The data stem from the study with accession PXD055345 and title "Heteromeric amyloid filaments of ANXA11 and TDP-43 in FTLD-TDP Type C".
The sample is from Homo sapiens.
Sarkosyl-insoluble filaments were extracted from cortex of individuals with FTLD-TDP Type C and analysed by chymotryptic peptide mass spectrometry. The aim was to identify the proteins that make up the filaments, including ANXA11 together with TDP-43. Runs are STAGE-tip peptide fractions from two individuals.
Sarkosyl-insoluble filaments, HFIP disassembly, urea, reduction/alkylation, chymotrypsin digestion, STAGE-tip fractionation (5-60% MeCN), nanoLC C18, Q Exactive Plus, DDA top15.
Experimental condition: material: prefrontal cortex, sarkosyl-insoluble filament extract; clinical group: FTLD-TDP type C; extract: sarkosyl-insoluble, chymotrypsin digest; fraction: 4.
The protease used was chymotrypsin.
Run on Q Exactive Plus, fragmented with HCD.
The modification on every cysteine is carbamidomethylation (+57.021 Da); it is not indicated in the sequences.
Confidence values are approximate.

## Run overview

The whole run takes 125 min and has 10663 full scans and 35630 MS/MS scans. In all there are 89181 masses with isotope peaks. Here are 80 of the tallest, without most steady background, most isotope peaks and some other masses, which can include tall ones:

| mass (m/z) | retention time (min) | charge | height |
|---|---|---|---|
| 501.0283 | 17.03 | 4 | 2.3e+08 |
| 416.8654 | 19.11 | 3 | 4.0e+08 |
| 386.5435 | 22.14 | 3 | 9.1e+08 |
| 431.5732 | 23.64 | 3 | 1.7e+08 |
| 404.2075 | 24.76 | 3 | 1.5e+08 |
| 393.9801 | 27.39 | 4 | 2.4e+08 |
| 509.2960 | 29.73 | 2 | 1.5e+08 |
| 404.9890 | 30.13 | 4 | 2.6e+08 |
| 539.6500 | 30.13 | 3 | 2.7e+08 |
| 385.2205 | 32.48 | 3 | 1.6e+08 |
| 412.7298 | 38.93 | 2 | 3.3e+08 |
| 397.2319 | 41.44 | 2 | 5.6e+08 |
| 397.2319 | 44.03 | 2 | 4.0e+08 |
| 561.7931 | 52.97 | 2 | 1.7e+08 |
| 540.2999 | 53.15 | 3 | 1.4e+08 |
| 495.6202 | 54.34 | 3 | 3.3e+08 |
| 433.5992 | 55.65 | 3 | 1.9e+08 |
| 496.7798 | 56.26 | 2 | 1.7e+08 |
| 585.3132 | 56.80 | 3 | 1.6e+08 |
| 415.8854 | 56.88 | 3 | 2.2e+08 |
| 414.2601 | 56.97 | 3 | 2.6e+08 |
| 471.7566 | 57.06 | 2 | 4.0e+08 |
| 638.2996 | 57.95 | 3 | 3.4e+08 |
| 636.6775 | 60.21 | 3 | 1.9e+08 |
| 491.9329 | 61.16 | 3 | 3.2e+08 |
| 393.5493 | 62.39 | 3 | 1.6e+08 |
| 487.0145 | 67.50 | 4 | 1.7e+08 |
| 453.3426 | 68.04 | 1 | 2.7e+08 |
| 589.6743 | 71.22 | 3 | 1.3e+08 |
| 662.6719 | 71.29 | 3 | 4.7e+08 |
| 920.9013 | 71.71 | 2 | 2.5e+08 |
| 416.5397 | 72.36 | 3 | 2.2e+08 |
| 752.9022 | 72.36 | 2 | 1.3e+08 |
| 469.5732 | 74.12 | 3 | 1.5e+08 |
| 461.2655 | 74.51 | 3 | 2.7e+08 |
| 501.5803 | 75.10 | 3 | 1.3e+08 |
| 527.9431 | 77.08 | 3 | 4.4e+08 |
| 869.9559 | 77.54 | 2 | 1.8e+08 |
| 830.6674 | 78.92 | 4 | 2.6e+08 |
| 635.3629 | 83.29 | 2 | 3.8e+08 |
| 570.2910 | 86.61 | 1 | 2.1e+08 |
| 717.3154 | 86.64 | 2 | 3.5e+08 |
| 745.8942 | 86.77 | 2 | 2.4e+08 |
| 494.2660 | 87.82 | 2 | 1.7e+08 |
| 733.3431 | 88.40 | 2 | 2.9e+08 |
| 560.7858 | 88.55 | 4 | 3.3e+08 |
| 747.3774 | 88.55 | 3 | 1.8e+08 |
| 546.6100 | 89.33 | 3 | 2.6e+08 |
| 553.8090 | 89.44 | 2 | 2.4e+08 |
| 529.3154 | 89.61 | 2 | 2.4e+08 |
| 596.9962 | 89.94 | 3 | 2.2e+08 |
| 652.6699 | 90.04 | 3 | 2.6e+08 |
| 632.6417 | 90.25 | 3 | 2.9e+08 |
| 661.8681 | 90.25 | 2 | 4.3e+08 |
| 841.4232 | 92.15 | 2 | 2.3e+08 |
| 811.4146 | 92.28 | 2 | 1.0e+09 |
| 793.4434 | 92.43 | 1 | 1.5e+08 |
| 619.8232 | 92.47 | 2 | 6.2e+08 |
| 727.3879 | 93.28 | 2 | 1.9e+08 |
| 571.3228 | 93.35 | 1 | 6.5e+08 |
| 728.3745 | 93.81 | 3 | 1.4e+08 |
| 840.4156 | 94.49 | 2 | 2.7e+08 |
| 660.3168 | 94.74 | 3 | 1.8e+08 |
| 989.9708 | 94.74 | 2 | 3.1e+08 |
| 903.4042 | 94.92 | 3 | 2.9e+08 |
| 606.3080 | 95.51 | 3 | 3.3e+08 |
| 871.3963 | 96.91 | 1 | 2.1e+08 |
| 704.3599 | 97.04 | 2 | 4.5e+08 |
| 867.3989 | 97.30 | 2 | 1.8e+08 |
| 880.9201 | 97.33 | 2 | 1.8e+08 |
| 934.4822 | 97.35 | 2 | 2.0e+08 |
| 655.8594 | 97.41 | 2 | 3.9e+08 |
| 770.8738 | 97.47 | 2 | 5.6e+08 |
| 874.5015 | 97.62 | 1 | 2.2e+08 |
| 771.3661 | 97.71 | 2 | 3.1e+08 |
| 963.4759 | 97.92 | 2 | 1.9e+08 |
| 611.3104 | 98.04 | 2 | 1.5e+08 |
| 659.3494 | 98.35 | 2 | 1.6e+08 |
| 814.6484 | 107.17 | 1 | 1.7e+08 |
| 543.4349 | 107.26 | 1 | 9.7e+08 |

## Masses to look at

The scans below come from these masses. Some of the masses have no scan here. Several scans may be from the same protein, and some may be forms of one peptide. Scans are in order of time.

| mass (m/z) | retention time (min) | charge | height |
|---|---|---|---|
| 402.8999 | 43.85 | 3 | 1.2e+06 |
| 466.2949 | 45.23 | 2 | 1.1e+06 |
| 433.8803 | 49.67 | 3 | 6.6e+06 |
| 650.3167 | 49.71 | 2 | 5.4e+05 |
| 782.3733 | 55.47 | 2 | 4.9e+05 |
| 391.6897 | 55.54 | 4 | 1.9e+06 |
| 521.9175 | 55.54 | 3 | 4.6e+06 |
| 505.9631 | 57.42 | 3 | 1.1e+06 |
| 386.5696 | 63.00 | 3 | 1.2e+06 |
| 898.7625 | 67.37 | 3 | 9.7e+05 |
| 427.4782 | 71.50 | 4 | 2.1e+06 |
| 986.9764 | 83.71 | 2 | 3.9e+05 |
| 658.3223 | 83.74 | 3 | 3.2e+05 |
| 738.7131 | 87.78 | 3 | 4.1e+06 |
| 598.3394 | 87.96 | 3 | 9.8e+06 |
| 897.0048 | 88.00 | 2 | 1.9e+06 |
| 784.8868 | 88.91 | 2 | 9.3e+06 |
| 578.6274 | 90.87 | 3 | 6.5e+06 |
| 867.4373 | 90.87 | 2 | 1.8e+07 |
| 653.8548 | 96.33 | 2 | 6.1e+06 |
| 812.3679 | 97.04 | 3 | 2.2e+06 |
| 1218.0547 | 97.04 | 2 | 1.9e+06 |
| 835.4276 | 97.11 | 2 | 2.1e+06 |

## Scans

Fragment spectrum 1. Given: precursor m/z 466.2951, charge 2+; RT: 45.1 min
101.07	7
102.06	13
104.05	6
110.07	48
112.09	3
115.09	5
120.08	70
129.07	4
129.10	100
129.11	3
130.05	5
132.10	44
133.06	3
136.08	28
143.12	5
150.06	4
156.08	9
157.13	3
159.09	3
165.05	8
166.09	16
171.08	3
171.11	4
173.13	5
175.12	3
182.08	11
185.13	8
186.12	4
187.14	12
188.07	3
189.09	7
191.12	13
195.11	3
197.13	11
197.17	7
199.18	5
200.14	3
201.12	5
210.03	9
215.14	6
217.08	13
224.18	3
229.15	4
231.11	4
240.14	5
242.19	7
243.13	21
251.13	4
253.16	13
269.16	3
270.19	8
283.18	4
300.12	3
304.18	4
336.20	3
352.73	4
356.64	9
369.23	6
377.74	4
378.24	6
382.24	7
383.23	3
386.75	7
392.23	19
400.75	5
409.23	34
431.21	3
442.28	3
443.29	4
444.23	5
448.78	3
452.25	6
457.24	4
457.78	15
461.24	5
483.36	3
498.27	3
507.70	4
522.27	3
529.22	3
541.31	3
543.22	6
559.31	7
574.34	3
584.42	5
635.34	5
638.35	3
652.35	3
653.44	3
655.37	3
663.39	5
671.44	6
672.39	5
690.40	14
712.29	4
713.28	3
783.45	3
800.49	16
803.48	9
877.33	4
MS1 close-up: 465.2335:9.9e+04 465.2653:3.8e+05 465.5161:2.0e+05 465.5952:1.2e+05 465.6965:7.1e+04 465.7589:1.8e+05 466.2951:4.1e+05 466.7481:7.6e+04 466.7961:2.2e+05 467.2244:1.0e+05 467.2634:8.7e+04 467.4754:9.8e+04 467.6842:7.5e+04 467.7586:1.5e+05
Proposed peptides:
1. KIKITSEL (firm, 99%)
Peak assignments: y1 132.10, y6 690.40, y7 803.48, b2 242.19, b4 483.36, b5 584.42, b6 671.44, b7 800.49, b7 2+ 400.75, y2-H2O 243.13, y4-H2O 431.21, y6-H2O 672.39, b2-H2O 224.18, b6-H2O 653.44, b7-NH3 783.45, b7-NH3 2+ 392.23, precursor-NH3 2+ 457.78, immonium E 102.06

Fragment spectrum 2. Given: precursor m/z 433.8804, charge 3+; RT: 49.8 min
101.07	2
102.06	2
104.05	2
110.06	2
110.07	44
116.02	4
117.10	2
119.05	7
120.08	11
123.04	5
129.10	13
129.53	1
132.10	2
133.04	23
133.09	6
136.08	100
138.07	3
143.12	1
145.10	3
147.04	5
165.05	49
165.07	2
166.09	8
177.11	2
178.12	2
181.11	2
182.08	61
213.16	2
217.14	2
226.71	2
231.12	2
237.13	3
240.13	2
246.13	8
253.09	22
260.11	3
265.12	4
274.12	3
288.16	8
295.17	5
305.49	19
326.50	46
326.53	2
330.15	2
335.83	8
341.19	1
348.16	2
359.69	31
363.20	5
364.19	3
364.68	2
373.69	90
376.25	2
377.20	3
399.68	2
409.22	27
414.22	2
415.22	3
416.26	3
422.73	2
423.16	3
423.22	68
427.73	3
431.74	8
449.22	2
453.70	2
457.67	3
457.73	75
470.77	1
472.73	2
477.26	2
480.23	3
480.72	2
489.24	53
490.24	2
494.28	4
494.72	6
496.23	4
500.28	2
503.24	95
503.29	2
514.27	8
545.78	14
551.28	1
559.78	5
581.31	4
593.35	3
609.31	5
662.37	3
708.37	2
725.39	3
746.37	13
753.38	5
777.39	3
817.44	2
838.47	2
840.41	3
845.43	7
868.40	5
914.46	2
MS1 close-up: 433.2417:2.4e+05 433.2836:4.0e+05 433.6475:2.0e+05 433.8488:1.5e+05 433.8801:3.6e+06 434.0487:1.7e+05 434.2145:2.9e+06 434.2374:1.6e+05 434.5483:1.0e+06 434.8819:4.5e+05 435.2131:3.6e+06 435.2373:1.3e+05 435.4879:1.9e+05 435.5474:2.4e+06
Proposed peptides:
1. HDSRIHVCLY (firm, 99%)
Peak assignments: y1 182.08, y2 295.17, b2 253.09, b4 496.23, b5 609.31, b6 746.37, b6 2+ 373.69, b7 845.43, b7 2+ 423.22, b8 2+ 503.24, b9 2+ 559.78, b6-H2O 2+ 364.68, b7-H2O 2+ 414.22, b8-NH3 2+ 494.72, a5 581.31, a7 817.44, int(HV) 237.13, int(CL-CO) 246.13, int(VC) 260.11, int(CL) 274.12, int(SRIH) 494.28, immonium H 110.07, immonium C(cam) 133.04, immonium Y 136.08

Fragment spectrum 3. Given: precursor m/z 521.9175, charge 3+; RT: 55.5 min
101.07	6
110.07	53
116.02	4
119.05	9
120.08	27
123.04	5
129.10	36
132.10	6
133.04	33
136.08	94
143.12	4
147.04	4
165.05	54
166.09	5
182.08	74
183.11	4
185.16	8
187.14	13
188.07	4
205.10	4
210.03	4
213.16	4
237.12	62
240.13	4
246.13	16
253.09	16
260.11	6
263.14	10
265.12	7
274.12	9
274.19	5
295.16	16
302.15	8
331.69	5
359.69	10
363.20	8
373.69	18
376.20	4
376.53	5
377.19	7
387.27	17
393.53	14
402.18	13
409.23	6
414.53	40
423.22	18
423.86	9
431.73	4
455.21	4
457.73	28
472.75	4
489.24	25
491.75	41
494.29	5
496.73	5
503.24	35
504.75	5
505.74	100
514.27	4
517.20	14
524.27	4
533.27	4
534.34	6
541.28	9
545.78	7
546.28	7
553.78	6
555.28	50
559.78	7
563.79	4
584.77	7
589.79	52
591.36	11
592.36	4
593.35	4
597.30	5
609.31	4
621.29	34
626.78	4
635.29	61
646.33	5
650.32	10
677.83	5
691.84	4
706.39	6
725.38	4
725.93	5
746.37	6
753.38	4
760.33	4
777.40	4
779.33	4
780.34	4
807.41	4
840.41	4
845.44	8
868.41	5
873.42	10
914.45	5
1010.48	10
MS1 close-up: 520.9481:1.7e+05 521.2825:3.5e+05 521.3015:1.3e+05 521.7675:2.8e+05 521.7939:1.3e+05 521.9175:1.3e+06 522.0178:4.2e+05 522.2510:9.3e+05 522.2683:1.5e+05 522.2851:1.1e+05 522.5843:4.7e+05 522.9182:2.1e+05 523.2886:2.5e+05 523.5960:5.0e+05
Relative to scan 2, this peptide measures about 264.11 Da heavier. Recurring here: scan 2's y1 and y2. Moved by the same mass, divided by the ion's charge: that scan's b2 to 517.20 (b4 here), b4 to 760.33 (b6 here), b5 to 873.42 (b7 here), b6 to 1010.48 (b8 here), b6 2+ to 505.74 (b8 2+ here).
Proposed peptides:
1. TYHDSRIHVCLY (firm, 99%)
Peak assignments: y1 182.08, y2 295.16, y8 2+ 524.27, y10 2+ 650.32, b2 265.12, b3 402.18, b4 517.20, b6 760.33, b7 873.42, b8 1010.48, b8 2+ 505.74, b9 2+ 555.28, b10 2+ 635.29, b11 2+ 691.84, b8-H2O 2+ 496.73, b9-H2O 2+ 546.28, b10-NH3 2+ 626.78, a2 237.12, int(CL-CO) 246.13, int(HD) 253.09, int(VC) 260.11, int(CL) 274.12, immonium H 110.07, immonium C(cam) 133.04, immonium Y 136.08
Looks chimeric with: VLKHSGPNSADSANDGFVRL/4 at m/z 521.77, with y1 132.10, b2 213.16, y3 387.27, y4 534.34, y5 591.36, y6 706.39

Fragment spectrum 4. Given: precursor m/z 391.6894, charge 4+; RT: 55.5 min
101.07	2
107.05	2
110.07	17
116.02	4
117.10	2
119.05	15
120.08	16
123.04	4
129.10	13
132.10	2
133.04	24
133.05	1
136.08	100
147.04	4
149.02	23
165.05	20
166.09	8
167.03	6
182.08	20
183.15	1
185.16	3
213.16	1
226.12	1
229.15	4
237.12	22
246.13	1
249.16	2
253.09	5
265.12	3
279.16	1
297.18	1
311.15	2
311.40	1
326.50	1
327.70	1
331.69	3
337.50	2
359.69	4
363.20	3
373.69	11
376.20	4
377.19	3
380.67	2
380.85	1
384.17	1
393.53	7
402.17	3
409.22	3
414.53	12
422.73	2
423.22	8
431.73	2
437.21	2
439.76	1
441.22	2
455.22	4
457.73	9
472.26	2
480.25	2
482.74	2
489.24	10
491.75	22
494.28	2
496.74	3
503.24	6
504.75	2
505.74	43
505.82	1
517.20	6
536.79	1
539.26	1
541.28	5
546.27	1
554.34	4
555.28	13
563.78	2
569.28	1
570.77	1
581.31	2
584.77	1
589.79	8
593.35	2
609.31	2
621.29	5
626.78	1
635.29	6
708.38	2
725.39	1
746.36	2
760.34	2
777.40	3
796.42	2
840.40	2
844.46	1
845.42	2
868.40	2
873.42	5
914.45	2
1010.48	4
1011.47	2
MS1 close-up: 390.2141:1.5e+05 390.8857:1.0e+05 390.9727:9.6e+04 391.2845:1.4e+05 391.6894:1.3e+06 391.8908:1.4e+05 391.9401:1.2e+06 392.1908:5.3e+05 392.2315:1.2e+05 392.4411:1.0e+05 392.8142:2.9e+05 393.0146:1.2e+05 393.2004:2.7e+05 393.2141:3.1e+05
The same neutral mass as scan 3, at another charge and at about the same time. Shared peaks include that scan's b4, b6, b7, b8, b8 2+, b9 2+, b10 2+ and y1.
Proposed peptides:
1. TYHDSRIHVCLY (firm, 99%)
Peak assignments: y1 182.08, b2 265.12, b3 402.17, b4 517.20, b6 760.34, b6 2+ 380.67, b7 873.42, b7 2+ 437.21, b8 1010.48, b8 2+ 505.74, b8 3+ 337.50, b9 2+ 555.28, b10 2+ 635.29, b3-H2O 384.17, b8-H2O 2+ 496.74, b9-H2O 2+ 546.27, b10-NH3 2+ 626.78, a2 237.12, a7 845.42, int(HD) 253.09, int(SRIH) 494.28, immonium H 110.07, immonium C(cam) 133.04, immonium Y 136.08

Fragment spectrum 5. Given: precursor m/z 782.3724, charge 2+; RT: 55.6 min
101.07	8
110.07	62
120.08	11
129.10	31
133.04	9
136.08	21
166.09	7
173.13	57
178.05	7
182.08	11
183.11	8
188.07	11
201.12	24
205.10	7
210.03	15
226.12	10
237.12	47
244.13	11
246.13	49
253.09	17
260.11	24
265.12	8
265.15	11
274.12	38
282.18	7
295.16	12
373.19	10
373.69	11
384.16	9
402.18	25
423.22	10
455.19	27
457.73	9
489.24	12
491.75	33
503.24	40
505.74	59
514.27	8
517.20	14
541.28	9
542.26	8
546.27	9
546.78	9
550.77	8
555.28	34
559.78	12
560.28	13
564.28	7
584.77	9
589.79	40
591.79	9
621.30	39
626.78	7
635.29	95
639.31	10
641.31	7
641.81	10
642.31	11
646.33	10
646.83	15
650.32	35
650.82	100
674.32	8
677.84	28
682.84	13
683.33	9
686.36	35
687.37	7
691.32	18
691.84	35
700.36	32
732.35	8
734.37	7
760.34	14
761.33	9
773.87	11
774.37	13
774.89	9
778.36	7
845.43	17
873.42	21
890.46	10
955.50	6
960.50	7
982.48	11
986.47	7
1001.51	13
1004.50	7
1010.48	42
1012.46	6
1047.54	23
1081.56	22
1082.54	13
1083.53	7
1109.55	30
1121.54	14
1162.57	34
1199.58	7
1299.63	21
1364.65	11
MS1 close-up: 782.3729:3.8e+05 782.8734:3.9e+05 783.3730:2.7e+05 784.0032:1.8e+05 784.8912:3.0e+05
Same neutral mass as scan 3, in a different charge state and at about the same time. The peaks in common include scan 3's b8, b8 2+, b9 2+, b10 2+, b11 2+, y1, y2 and y10 2+.
Proposed peptides:
1. TYHDSRIHVCLY (firm, 99%)
Peak assignments: y1 182.08, y2 295.16, y3 455.19, y5 691.32, y7 960.50, y8 1047.54, y9 1162.57, y10 1299.63, y10 2+ 650.32, b2 265.12, b3 402.18, b4 517.20, b6 760.34, b7 873.42, b8 1010.48, b8 2+ 505.74, b9 1109.55, b9 2+ 555.28, b10 2+ 635.29, b11 2+ 691.84, y10-H2O 2+ 641.31, b3-H2O 384.16, b9-H2O 2+ 546.27, b10-NH3 2+ 626.78, b11-H2O 1364.65, b11-H2O 2+ 682.84, b11-NH3 2+ 683.33, a2 237.12, a9 1081.56, int(CL-CO) 246.13, int(HD) 253.09, int(VC) 260.11, int(CL) 274.12, int(VCL) 373.19, immonium H 110.07, immonium C(cam) 133.04, immonium Y 136.08, b9-H2O 2+ isotope 546.78, y10-H2O 2+ isotope 641.81

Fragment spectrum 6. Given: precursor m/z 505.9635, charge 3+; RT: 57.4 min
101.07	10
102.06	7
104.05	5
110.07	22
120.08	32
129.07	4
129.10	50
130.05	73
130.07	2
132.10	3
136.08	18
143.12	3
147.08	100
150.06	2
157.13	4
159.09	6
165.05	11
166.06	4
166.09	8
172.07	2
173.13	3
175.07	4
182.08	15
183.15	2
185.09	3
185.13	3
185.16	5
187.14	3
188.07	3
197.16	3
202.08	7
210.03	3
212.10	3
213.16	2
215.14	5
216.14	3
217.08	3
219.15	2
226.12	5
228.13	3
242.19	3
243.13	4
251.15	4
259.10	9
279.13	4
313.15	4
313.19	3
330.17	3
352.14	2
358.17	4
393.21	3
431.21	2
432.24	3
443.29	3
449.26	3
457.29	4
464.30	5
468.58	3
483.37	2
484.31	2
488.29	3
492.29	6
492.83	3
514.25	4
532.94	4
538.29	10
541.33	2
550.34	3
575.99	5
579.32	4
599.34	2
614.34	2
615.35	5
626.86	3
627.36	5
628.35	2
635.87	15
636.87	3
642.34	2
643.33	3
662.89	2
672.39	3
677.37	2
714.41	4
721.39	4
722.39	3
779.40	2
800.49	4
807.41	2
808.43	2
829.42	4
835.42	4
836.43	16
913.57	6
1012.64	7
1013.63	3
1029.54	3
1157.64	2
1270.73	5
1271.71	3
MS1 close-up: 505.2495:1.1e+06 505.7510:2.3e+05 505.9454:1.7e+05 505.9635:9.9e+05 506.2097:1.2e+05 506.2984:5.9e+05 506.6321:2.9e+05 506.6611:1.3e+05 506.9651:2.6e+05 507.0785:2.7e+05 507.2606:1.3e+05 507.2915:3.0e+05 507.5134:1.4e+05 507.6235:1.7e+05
Relative to scan 1, this peptide measures about 584.29 Da heavier. Recurring here: that scan's b2, b4 and b7.
Proposed peptides:
1. KIKITSELVSNGVQ (firm, 99%)
Peak assignments: y1 147.08, b2 242.19, b4 483.37, b7 800.49, b8 913.57, b8 2+ 457.29, b9 1012.64, b10 2+ 550.34, b12 1270.73, b12 2+ 635.87, y1-H2O 129.07, y1-NH3 130.05, y2-H2O 228.13, b10-H2O 2+ 541.33, b12-H2O 2+ 626.86, b12-NH3 2+ 627.36, int(SNG) 259.10, int(VSNG) 358.17, immonium Q 101.07, immonium E 102.06

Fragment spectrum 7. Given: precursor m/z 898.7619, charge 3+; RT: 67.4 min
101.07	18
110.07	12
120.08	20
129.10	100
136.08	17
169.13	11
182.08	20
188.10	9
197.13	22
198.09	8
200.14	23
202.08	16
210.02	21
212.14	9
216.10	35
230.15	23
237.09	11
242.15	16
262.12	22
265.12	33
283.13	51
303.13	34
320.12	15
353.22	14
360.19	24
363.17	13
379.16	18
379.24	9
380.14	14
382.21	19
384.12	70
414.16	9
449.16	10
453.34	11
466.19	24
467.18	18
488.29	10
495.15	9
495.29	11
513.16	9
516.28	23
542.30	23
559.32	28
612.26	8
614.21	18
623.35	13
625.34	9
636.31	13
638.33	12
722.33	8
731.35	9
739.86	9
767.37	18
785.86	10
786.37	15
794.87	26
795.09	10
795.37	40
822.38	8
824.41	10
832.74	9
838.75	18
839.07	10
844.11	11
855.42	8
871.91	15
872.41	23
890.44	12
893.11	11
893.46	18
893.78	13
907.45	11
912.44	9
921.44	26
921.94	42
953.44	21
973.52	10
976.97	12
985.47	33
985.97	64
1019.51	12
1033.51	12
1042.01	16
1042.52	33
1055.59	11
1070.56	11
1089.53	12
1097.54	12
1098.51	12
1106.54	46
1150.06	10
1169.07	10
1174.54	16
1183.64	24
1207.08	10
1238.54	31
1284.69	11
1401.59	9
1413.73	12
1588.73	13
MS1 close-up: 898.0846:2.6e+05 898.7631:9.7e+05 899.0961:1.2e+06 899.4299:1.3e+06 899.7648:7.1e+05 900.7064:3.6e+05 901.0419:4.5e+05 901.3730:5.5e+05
Proposed peptides:
1. FNTKFEGEPATHTQPGVQLQSNTY (firm, 99%)
Peak assignments: y1 182.08, y2 283.13, y5 612.26, y10 1106.54, b2 262.12, b3 363.17, b5 638.33, b6 767.37, b8 953.44, b14 1588.73, b14 2+ 794.87, b16 2+ 871.91, b17 2+ 921.44, b18 2+ 985.47, b19 2+ 1042.01, y2-H2O 265.12, y3-H2O 379.16, y3-NH3 380.14, y4-H2O 466.19, y4-NH3 467.18, y10-NH3 1089.53, b13-NH3 2+ 722.33, b14-H2O 2+ 785.86, b14-NH3 2+ 786.37, b17-H2O 2+ 912.44, b19-NH3 2+ 1033.51, int(SNT) 303.13, int(QPGV) 382.21, int(PGVQL) 495.29, int(PGVQLQ) 623.35, int(PATHTQ) 636.31, immonium Q 101.07, immonium H 110.07, immonium F 120.08, immonium Y 136.08, b14 2+ isotope 795.37, b16 2+ isotope 872.41, b17 2+ isotope 921.94, b18 2+ isotope 985.97, b19 2+ isotope 1042.52

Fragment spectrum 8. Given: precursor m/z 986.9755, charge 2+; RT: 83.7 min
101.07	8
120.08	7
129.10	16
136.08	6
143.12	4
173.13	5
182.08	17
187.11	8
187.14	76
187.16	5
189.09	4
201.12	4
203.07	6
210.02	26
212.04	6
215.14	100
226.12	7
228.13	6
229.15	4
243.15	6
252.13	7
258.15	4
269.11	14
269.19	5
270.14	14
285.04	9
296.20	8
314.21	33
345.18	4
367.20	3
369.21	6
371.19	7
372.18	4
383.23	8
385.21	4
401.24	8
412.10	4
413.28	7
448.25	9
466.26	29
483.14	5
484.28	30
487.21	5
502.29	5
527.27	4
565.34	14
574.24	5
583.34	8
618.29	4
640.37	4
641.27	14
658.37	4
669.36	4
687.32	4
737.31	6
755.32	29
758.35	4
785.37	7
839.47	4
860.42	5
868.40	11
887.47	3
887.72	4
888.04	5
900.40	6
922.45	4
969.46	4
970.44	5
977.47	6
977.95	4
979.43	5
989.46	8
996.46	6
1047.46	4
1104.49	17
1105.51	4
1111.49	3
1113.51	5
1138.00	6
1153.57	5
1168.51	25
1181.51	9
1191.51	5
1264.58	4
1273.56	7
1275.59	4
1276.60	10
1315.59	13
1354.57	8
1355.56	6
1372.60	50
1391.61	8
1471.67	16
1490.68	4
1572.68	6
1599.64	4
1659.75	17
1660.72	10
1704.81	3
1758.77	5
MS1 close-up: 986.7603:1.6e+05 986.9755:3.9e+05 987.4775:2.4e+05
Proposed peptides:
1. TIVSTVGFGDQINKEDSY (firm, 99%)
Peak assignments: y1 182.08, y2 269.11, y5 641.27, y6 755.32, y7 868.40, y8 996.46, y9 1111.49, y10 1168.51, y11 1315.59, y12 1372.60, y13 1471.67, y15 1659.75, b2 215.14, b3 314.21, b4 401.24, b5 502.29, b7 658.37, y6-H2O 737.31, y8-NH3 979.43, y12-H2O 1354.57, y12-NH3 1355.56, b3-H2O 296.20, b4-H2O 383.23, b5-H2O 484.28, b6-H2O 583.34, b7-H2O 640.37, a2 187.14, int(TV-CO) 173.13, int(VS) 187.11, int(ST) 189.09, int(TV) 201.12, int(DS) 203.07, int(IN) 228.13, int(NK) 243.15, int(KE) 258.15, int(NKE) 372.18, int(NKED) 487.21, immonium Q 101.07, immonium F 120.08, immonium Y 136.08

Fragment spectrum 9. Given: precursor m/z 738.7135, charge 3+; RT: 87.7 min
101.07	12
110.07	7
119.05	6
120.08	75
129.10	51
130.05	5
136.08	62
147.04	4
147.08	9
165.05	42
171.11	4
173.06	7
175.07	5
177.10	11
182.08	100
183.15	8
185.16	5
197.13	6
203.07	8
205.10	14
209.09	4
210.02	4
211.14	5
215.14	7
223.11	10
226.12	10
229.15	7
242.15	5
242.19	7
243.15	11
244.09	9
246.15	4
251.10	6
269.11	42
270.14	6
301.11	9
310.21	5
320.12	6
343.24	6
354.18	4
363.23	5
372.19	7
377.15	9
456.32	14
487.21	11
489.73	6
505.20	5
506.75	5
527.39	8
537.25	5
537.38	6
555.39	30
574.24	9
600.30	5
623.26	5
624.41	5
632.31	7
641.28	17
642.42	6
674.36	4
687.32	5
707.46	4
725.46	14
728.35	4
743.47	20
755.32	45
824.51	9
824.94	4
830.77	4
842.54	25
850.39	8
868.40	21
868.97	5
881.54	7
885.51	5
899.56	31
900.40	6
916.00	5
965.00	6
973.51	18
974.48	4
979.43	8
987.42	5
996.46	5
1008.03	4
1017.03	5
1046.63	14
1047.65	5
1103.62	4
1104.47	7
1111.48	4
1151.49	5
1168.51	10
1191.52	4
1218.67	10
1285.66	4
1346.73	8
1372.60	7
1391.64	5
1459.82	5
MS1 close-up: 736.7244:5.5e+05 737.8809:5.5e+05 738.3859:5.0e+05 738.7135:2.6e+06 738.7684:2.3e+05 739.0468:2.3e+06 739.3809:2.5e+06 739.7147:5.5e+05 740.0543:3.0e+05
Against scan 8, the neutral mass is about 241.18 Da heavier. Recurring here: scan 8's y2, y5, y6, y7, y8, y9, y10 and y12. Moved by the same mass: that scan's b2 to 456.32 (b4 here), b3 to 555.39 (b5 here), b4 to 642.42 (b6 here), b5 to 743.47 (b7 here), b7 to 899.56 (b9 here).
Proposed peptides:
1. KLTIVSTVGFGDQINKEDSY (firm, 99%)
Peak assignments: y1 182.08, y2 269.11, y5 641.28, y6 755.32, y7 868.40, y8 996.46, y9 1111.48, y10 1168.51, y12 1372.60, b2 242.19, b3 343.24, b4 456.32, b5 555.39, b6 642.42, b7 743.47, b8 842.54, b9 899.56, b10 1046.63, b12 1218.67, b13 1346.73, b14 1459.82, b17 2+ 916.00, b18 2+ 973.51, b19 2+ 1017.03, y2-H2O 251.10, y5-H2O 623.26, y7-H2O 850.39, y8-NH3 979.43, y8-H2O 2+ 489.73, y10-NH3 1151.49, b5-H2O 537.38, b6-H2O 624.41, b7-H2O 725.46, b7-H2O 2+ 363.23, b9-H2O 881.54, b18-NH3 2+ 965.00, b19-H2O 2+ 1008.03, a5 527.39, int(GD) 173.06, int(DS-CO) 175.07, int(GF-CO) 177.10, int(LT-H2O) 197.13, int(DS) 203.07, int(GF) 205.10, int(LT) 215.14, int(QI) 242.15, int(NK) 243.15, int(DQ) 244.09, int(GDQ) 301.11, int(FGD) 320.12, int(NKE-H2O) 354.18, int(NKE) 372.19, int(GFGD) 377.15, int(NKED) 487.21, immonium Q 101.07, immonium F 120.08, immonium Y 136.08

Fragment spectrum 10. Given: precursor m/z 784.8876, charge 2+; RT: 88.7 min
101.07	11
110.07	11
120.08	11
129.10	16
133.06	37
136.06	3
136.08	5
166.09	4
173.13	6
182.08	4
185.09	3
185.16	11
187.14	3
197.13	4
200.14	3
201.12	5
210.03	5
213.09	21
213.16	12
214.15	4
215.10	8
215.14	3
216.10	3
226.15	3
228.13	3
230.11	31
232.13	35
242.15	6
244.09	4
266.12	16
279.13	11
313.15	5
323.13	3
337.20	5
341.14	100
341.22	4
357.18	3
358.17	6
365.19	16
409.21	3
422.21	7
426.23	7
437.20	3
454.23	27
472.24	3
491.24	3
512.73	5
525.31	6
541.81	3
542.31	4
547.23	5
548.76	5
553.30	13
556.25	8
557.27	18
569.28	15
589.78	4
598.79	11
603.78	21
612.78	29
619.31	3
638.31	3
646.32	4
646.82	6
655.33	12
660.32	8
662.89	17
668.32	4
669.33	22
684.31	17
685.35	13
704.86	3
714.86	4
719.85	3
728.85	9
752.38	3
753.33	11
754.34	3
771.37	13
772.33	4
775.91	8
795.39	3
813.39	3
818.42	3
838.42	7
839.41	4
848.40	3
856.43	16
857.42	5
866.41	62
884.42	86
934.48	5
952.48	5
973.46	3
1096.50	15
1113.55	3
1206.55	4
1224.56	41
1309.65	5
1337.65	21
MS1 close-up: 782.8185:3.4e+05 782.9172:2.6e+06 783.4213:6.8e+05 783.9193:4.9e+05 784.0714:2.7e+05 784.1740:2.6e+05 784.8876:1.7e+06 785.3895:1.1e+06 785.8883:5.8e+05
Proposed peptides:
1. AGHVGFDSLPDQLVN (firm, 99%)
Peak assignments: y1 133.06, y2 232.13, y6 685.35, b3 266.12, b4 365.19, b5 422.21, b6 569.28, b7 684.31, b9 884.42, b10 2+ 491.24, b11 1096.50, b11 2+ 548.76, b12 1224.56, b12 2+ 612.78, b13 1337.65, b13 2+ 669.33, y2-NH3 215.10, y6-NH3 668.32, b8-H2O 753.33, b9-H2O 866.41, b12-H2O 1206.55, b12-H2O 2+ 603.78, b13-H2O 2+ 660.32, a2 101.07, a4 337.20, a9 856.43, a13 1309.65, int(SL-CO) 173.13, int(PD-CO) 185.09, int(LV-CO) 185.16, int(SL) 201.12, int(PD) 213.09, int(LV) 213.16, int(QL-CO) 214.15, int(DQ-CO) 216.10, int(QL) 242.15, int(DQ) 244.09, int(PDQ) 341.14, int(QLV) 341.22, int(DQL) 357.18, int(LPDQ) 454.23, int(PDQLV) 553.30, immonium H 110.07, immonium F 120.08

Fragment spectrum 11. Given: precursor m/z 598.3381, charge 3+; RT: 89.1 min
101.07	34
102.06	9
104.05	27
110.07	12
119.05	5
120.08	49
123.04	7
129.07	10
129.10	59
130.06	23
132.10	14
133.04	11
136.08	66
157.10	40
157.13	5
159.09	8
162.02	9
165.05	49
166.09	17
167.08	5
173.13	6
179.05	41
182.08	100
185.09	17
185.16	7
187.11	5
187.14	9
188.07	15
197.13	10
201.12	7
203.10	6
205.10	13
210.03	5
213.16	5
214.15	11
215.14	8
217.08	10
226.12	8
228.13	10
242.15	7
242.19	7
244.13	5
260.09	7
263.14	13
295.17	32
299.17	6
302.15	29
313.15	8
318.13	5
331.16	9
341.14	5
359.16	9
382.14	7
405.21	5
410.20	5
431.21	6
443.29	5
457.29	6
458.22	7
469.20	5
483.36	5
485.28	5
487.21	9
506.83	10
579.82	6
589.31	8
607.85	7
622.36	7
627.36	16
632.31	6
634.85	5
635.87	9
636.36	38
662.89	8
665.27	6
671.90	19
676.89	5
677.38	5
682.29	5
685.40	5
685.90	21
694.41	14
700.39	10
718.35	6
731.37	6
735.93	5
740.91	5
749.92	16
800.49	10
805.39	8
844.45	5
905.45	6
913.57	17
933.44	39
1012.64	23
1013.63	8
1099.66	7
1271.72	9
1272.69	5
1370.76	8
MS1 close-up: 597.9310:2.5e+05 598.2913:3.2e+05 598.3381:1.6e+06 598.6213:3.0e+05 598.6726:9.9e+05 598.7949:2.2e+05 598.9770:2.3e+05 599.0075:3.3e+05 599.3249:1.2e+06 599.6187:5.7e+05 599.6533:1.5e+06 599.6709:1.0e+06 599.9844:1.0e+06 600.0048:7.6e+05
Compared with scan 6, the neutral mass is about 277.12 Da heavier. The peaks in common include that scan's b2, b4, b7, b8, b8 2+ and b9.
Proposed peptides:
1. KIKITSELVSN(deam)GVQIY (firm, 98%)
Peak assignments: y1 182.08, y2 295.17, b2 242.19, b4 483.36, b7 800.49, b8 913.57, b8 2+ 457.29, b9 1012.64, b9 2+ 506.83, b10 1099.66, b11 2+ 607.85, b12 1271.72, b12 2+ 636.36, b13 2+ 685.90, b14 2+ 749.92, y3-H2O 405.21, b12-H2O 2+ 627.36, b13-H2O 2+ 676.89, b13-NH3 2+ 677.38, b14-H2O 2+ 740.91, int(SN(deam)G) 260.09, int(TSE) 318.13, int(VSN(deam)G) 359.16, int(ITSE) 431.21, immonium Q 101.07, immonium E 102.06, immonium Y 136.08

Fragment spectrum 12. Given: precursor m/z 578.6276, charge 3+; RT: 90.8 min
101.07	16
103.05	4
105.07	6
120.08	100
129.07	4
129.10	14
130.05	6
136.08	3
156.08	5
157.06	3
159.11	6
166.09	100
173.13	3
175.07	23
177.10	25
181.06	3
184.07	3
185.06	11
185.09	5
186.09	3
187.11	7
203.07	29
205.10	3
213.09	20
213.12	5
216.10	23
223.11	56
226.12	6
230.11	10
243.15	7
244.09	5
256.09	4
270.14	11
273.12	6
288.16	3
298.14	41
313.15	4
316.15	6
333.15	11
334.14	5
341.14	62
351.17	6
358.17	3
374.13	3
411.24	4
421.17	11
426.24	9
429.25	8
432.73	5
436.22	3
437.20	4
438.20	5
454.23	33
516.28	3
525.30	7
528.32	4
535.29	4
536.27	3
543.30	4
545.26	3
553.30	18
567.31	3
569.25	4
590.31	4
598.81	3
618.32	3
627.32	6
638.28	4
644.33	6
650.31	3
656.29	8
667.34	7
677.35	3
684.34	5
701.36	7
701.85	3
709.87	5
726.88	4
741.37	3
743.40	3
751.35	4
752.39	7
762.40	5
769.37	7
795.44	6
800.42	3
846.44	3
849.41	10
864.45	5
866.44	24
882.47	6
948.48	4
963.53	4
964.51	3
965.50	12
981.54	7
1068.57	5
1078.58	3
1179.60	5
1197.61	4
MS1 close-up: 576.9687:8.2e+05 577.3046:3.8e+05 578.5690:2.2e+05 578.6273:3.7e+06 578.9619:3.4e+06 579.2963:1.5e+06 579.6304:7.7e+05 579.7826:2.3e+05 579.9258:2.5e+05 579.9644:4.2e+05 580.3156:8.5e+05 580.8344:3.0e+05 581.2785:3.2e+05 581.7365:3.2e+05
Proposed peptides:
1. DSLPDQLVNKSVSQGF (firm, 99%)
Peak assignments: y1 166.09, y2 223.11, y3 351.17, y4 438.20, y7 752.39, y8 866.44, y9 965.50, y13 2+ 709.87, b2 203.07, b3 316.15, b6 656.29, b7 769.37, b11 1197.61, y2-H2O 205.10, y3-H2O 333.15, y3-NH3 334.14, y4-NH3 421.17, y8-NH3 849.41, y9-NH3 948.48, y13-NH3 2+ 701.36, b2-H2O 185.06, b3-H2O 298.14, b6-H2O 638.28, b11-H2O 1179.60, b11-H2O 2+ 590.31, a2 175.07, a3 288.16, int(SV-CO) 159.11, int(PD-CO) 185.09, int(QG) 186.09, int(SV) 187.11, int(PD) 213.09, int(SQ) 216.10, int(NK) 243.15, int(DQ) 244.09, int(SQG) 273.12, int(PDQ) 341.14, int(VNKS) 429.25, int(LPDQ) 454.23, int(PDQLV) 553.30, int(PDQLVN) 667.34, immonium Q 101.07, immonium F 120.08

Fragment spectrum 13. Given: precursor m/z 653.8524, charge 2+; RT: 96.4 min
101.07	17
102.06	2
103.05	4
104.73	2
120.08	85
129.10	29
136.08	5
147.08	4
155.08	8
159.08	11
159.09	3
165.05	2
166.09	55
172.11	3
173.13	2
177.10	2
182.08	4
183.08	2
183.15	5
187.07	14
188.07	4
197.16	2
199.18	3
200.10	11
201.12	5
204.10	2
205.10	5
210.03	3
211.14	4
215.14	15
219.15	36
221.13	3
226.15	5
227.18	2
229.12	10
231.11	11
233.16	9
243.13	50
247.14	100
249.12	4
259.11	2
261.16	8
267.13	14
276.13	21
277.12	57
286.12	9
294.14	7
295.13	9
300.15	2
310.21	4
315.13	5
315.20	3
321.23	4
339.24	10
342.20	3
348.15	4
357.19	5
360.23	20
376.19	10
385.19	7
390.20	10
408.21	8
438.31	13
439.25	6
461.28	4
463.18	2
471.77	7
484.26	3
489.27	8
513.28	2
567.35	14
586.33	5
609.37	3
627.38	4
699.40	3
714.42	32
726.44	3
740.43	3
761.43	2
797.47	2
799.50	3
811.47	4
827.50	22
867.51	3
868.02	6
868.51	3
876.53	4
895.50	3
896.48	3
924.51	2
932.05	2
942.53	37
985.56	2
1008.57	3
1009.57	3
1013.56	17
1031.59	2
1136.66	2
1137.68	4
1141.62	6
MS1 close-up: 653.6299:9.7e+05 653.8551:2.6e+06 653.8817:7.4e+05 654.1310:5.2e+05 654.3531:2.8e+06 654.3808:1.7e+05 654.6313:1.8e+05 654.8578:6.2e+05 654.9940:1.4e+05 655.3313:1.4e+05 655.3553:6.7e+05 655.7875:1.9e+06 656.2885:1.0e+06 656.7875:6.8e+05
Proposed peptides:
1. KPIVEFIDAQF (firm, 99%)
Peak assignments: y1 166.09, y2 294.14, b2 226.15, b3 339.24, b4 438.31, b5 567.35, b6 714.42, b7 827.50, b8 942.53, b8 2+ 471.77, b9 1013.56, b10 1141.62, y2-H2O 276.13, y2-NH3 277.12, y3-NH3 348.15, y4-NH3 463.18, b3-H2O 321.23, int(IDA) 300.15, int(PIV) 310.21, int(DAQ) 315.13, int(IVE) 342.20, int(VEF) 376.19, int(EFI) 390.20, int(PIVE) 439.25, int(IVEF) 489.27, int(PIVEFI) 699.40, immonium Q 101.07, immonium E 102.06, immonium F 120.08

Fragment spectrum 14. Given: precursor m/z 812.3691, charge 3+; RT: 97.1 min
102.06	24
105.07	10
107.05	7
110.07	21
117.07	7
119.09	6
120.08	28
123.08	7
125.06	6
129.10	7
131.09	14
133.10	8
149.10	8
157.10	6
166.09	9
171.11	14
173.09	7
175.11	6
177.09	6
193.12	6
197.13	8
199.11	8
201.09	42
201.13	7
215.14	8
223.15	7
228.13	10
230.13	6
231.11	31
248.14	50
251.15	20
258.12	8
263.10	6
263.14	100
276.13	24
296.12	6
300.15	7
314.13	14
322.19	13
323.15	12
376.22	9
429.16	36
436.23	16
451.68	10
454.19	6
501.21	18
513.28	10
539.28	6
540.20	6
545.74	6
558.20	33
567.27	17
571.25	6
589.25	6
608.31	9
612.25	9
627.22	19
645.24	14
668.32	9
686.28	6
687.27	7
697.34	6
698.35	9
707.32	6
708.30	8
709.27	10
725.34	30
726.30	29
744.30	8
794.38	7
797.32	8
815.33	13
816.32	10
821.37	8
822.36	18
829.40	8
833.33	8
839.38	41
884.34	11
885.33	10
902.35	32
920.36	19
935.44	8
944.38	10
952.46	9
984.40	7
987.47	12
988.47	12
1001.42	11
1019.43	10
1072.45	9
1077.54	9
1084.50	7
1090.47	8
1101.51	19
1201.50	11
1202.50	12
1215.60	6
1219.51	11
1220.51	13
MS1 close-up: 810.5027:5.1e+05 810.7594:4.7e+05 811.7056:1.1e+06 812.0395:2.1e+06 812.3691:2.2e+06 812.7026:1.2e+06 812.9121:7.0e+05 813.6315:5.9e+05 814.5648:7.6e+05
Proposed peptides:
1. QFPTDDESVAEINGTMNAHLPF with an M+2 precursor (tentative, 55%)
2. QFPTDDESVAEIN(deam)GTMNAHLPF with an M+1 precursor (speculative, 35%)
Peak assignments for the leading candidate: y1 166.09, y2 263.14, y3 376.22, y4 513.28, y7 829.40, y9 987.47, y10 1101.51, b2 276.13, b7 833.33, b8 920.36, b9 1019.43, b10 1090.47, b11 1219.51, y10-NH3 1084.50, b2-H2O 258.12, b5-H2O 571.25, b6-H2O 686.28, b6-NH3 687.27, b8-H2O 902.35, b9-H2O 1001.42, b10-H2O 1072.45, b11-H2O 1201.50, a2 248.14, int(PTD-H2O) 296.12, int(VAE) 300.15, int(PTD) 314.13, int(AHL) 322.19, int(NAH) 323.15, int(PTDD) 429.16, int(NAHL) 436.23, int(MNAH) 454.19, int(PTDDE) 558.20, int(PTDDES) 645.24, immonium E 102.06, immonium H 110.07, immonium F 120.08, y9 isotope 988.47, b11-H2O isotope 1202.50, b11 isotope 1220.51

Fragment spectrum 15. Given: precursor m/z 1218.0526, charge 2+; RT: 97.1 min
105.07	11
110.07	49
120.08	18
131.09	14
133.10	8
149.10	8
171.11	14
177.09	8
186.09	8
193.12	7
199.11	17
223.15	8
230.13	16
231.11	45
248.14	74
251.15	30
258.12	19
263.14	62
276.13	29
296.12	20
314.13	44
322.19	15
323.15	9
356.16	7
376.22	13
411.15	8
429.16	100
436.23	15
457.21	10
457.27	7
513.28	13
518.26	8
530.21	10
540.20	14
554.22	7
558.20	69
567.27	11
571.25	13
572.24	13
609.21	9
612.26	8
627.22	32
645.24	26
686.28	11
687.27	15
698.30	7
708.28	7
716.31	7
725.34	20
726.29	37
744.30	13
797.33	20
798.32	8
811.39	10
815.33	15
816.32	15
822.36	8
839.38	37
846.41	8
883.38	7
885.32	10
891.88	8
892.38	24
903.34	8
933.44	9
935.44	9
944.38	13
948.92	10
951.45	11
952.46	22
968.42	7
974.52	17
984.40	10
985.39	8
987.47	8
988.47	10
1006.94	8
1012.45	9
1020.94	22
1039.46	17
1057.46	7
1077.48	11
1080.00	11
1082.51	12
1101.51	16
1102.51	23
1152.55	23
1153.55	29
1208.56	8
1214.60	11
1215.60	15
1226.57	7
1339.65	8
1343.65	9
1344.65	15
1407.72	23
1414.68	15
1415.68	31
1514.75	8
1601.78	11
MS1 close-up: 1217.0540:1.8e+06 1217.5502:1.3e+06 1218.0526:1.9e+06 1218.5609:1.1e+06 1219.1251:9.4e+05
Proposed peptides:
1. QFPTDDESVAEIN(deam)GTMNAHLPF with an M+1 precursor (tentative, 55%)
2. QFPTDDESVAEINGTMNAHLPF with an M+2 precursor (speculative, 30%)
Peak assignments for the leading candidate: y2 263.14, y3 376.22, y4 513.28, y9 987.47, y10 1102.51, y11 1215.60, y12 1344.65, y13 1415.68, y14 1514.75, y15 1601.78, y20 2+ 1080.00, y21 2+ 1153.55, b2 276.13, b2-H2O 258.12, b3-NH3 356.16, b4-NH3 457.21, b5-H2O 571.25, b5-NH3 572.24, b6-H2O 686.28, b6-NH3 687.27, b7-H2O 815.33, b7-NH3 816.32, b8-NH3 903.34, b19-H2O 2+ 1020.94, b20-H2O 2+ 1077.48, a2 248.14, precursor-H2O 2+ 1208.56, int(NAH) 323.15, immonium H 110.07, immonium F 120.08, y9 isotope 988.47

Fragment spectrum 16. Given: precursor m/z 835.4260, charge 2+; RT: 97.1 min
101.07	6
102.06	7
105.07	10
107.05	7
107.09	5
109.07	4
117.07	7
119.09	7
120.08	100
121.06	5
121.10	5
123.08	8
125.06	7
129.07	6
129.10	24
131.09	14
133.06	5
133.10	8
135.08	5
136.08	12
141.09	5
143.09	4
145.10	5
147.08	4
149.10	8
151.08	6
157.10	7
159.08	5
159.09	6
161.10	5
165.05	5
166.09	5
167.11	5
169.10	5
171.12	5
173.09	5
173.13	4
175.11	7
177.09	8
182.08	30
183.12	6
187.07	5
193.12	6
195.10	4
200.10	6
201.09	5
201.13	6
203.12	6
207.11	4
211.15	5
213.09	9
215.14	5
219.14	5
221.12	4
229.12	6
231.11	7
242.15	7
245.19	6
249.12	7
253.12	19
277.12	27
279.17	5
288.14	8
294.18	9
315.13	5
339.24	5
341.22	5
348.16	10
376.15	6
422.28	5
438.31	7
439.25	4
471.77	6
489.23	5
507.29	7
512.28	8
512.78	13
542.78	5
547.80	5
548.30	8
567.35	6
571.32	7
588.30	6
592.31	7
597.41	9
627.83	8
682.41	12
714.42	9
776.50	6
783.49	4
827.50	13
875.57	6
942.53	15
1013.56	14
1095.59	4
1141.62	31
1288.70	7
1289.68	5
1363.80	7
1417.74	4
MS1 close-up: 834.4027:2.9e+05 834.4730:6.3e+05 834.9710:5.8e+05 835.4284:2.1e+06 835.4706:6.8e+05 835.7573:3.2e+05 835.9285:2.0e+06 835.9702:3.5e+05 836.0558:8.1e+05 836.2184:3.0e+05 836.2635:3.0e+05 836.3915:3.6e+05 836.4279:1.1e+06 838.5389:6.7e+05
Against scan 13, the neutral mass is about 363.15 Da heavier. The peaks in common include that scan's b4, b5, b6, b7, b8, b8 2+, b9 and b10.
Proposed peptides:
1. KPIVEFIDAQFEAY (firm, 99%)
Peak assignments: y1 182.08, y2 253.12, b3 339.24, b4 438.31, b5 567.35, b6 714.42, b7 827.50, b8 942.53, b8 2+ 471.77, b9 1013.56, b9 2+ 507.29, b10 1141.62, b10 2+ 571.32, b11 1288.70, b12 1417.74, int(DAQ) 315.13, int(FEA) 348.16, int(PIVE) 439.25, immonium Q 101.07, immonium E 102.06, immonium F 120.08, immonium Y 136.08

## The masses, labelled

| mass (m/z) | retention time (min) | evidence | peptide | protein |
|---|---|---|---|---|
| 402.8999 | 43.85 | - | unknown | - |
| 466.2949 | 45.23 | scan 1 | KIKITSEL | SEPTIN6 |
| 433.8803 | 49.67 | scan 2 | HDSRIHVCLY | SEPTIN6 (or a close relative) |
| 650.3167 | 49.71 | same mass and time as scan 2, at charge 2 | HDSRIHVCLY | SEPTIN6 (or a close relative) |
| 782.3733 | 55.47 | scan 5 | TYHDSRIHVCLY | SEPTIN6 (or a close relative) |
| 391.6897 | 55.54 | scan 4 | TYHDSRIHVCLY | SEPTIN6 (or a close relative) |
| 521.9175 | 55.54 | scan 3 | TYHDSRIHVCLY | SEPTIN6 (or a close relative) |
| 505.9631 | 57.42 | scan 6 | KIKITSELVSNGVQ | SEPTIN6 |
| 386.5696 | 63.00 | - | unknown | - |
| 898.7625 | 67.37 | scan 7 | FNTKFEGEPATHTQPGVQLQSNTY | SEPTIN6 |
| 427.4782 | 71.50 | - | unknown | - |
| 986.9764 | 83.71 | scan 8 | TIVSTVGFGDQINKEDSY | SEPTIN6 |
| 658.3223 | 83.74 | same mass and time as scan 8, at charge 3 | TIVSTVGFGDQINKEDSY | SEPTIN6 |
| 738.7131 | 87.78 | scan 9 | KLTIVSTVGFGDQINKEDSY | SEPTIN6 |
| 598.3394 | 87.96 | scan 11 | KIKITSELVSN(deam)GVQIY | SEPTIN6 |
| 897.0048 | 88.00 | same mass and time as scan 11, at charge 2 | KIKITSELVSN(deam)GVQIY | SEPTIN6 |
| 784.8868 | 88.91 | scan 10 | AGHVGFDSLPDQLVN | SEPTIN6 |
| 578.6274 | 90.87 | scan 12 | DSLPDQLVNKSVSQGF | SEPTIN6 |
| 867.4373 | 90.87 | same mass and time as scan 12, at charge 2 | DSLPDQLVNKSVSQGF | SEPTIN6 |
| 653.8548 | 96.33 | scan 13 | KPIVEFIDAQF | SEPTIN6 |
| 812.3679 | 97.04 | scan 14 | QFPTDDESVAEINGTMNAHLPF with an M+2 precursor (uncertain) | SEPTIN6 |
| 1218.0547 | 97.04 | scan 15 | QFPTDDESVAEIN(deam)GTMNAHLPF with an M+1 precursor (uncertain) | SEPTIN6 |
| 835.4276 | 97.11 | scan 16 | KPIVEFIDAQFEAY | SEPTIN6 |

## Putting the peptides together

- Scans 1, 2, 3, 4, 5, 6, 7, 8, 9, 10, 11, 12, 13, 14, 15 and 16: 13 peptides of Septin-6 (SEPTIN6, Q14141). These scans cover residues 20-41, 63-86, 96-129, 142-153 and 198-235 of its 434 residues. 2 of the peptides could also come from a close relative.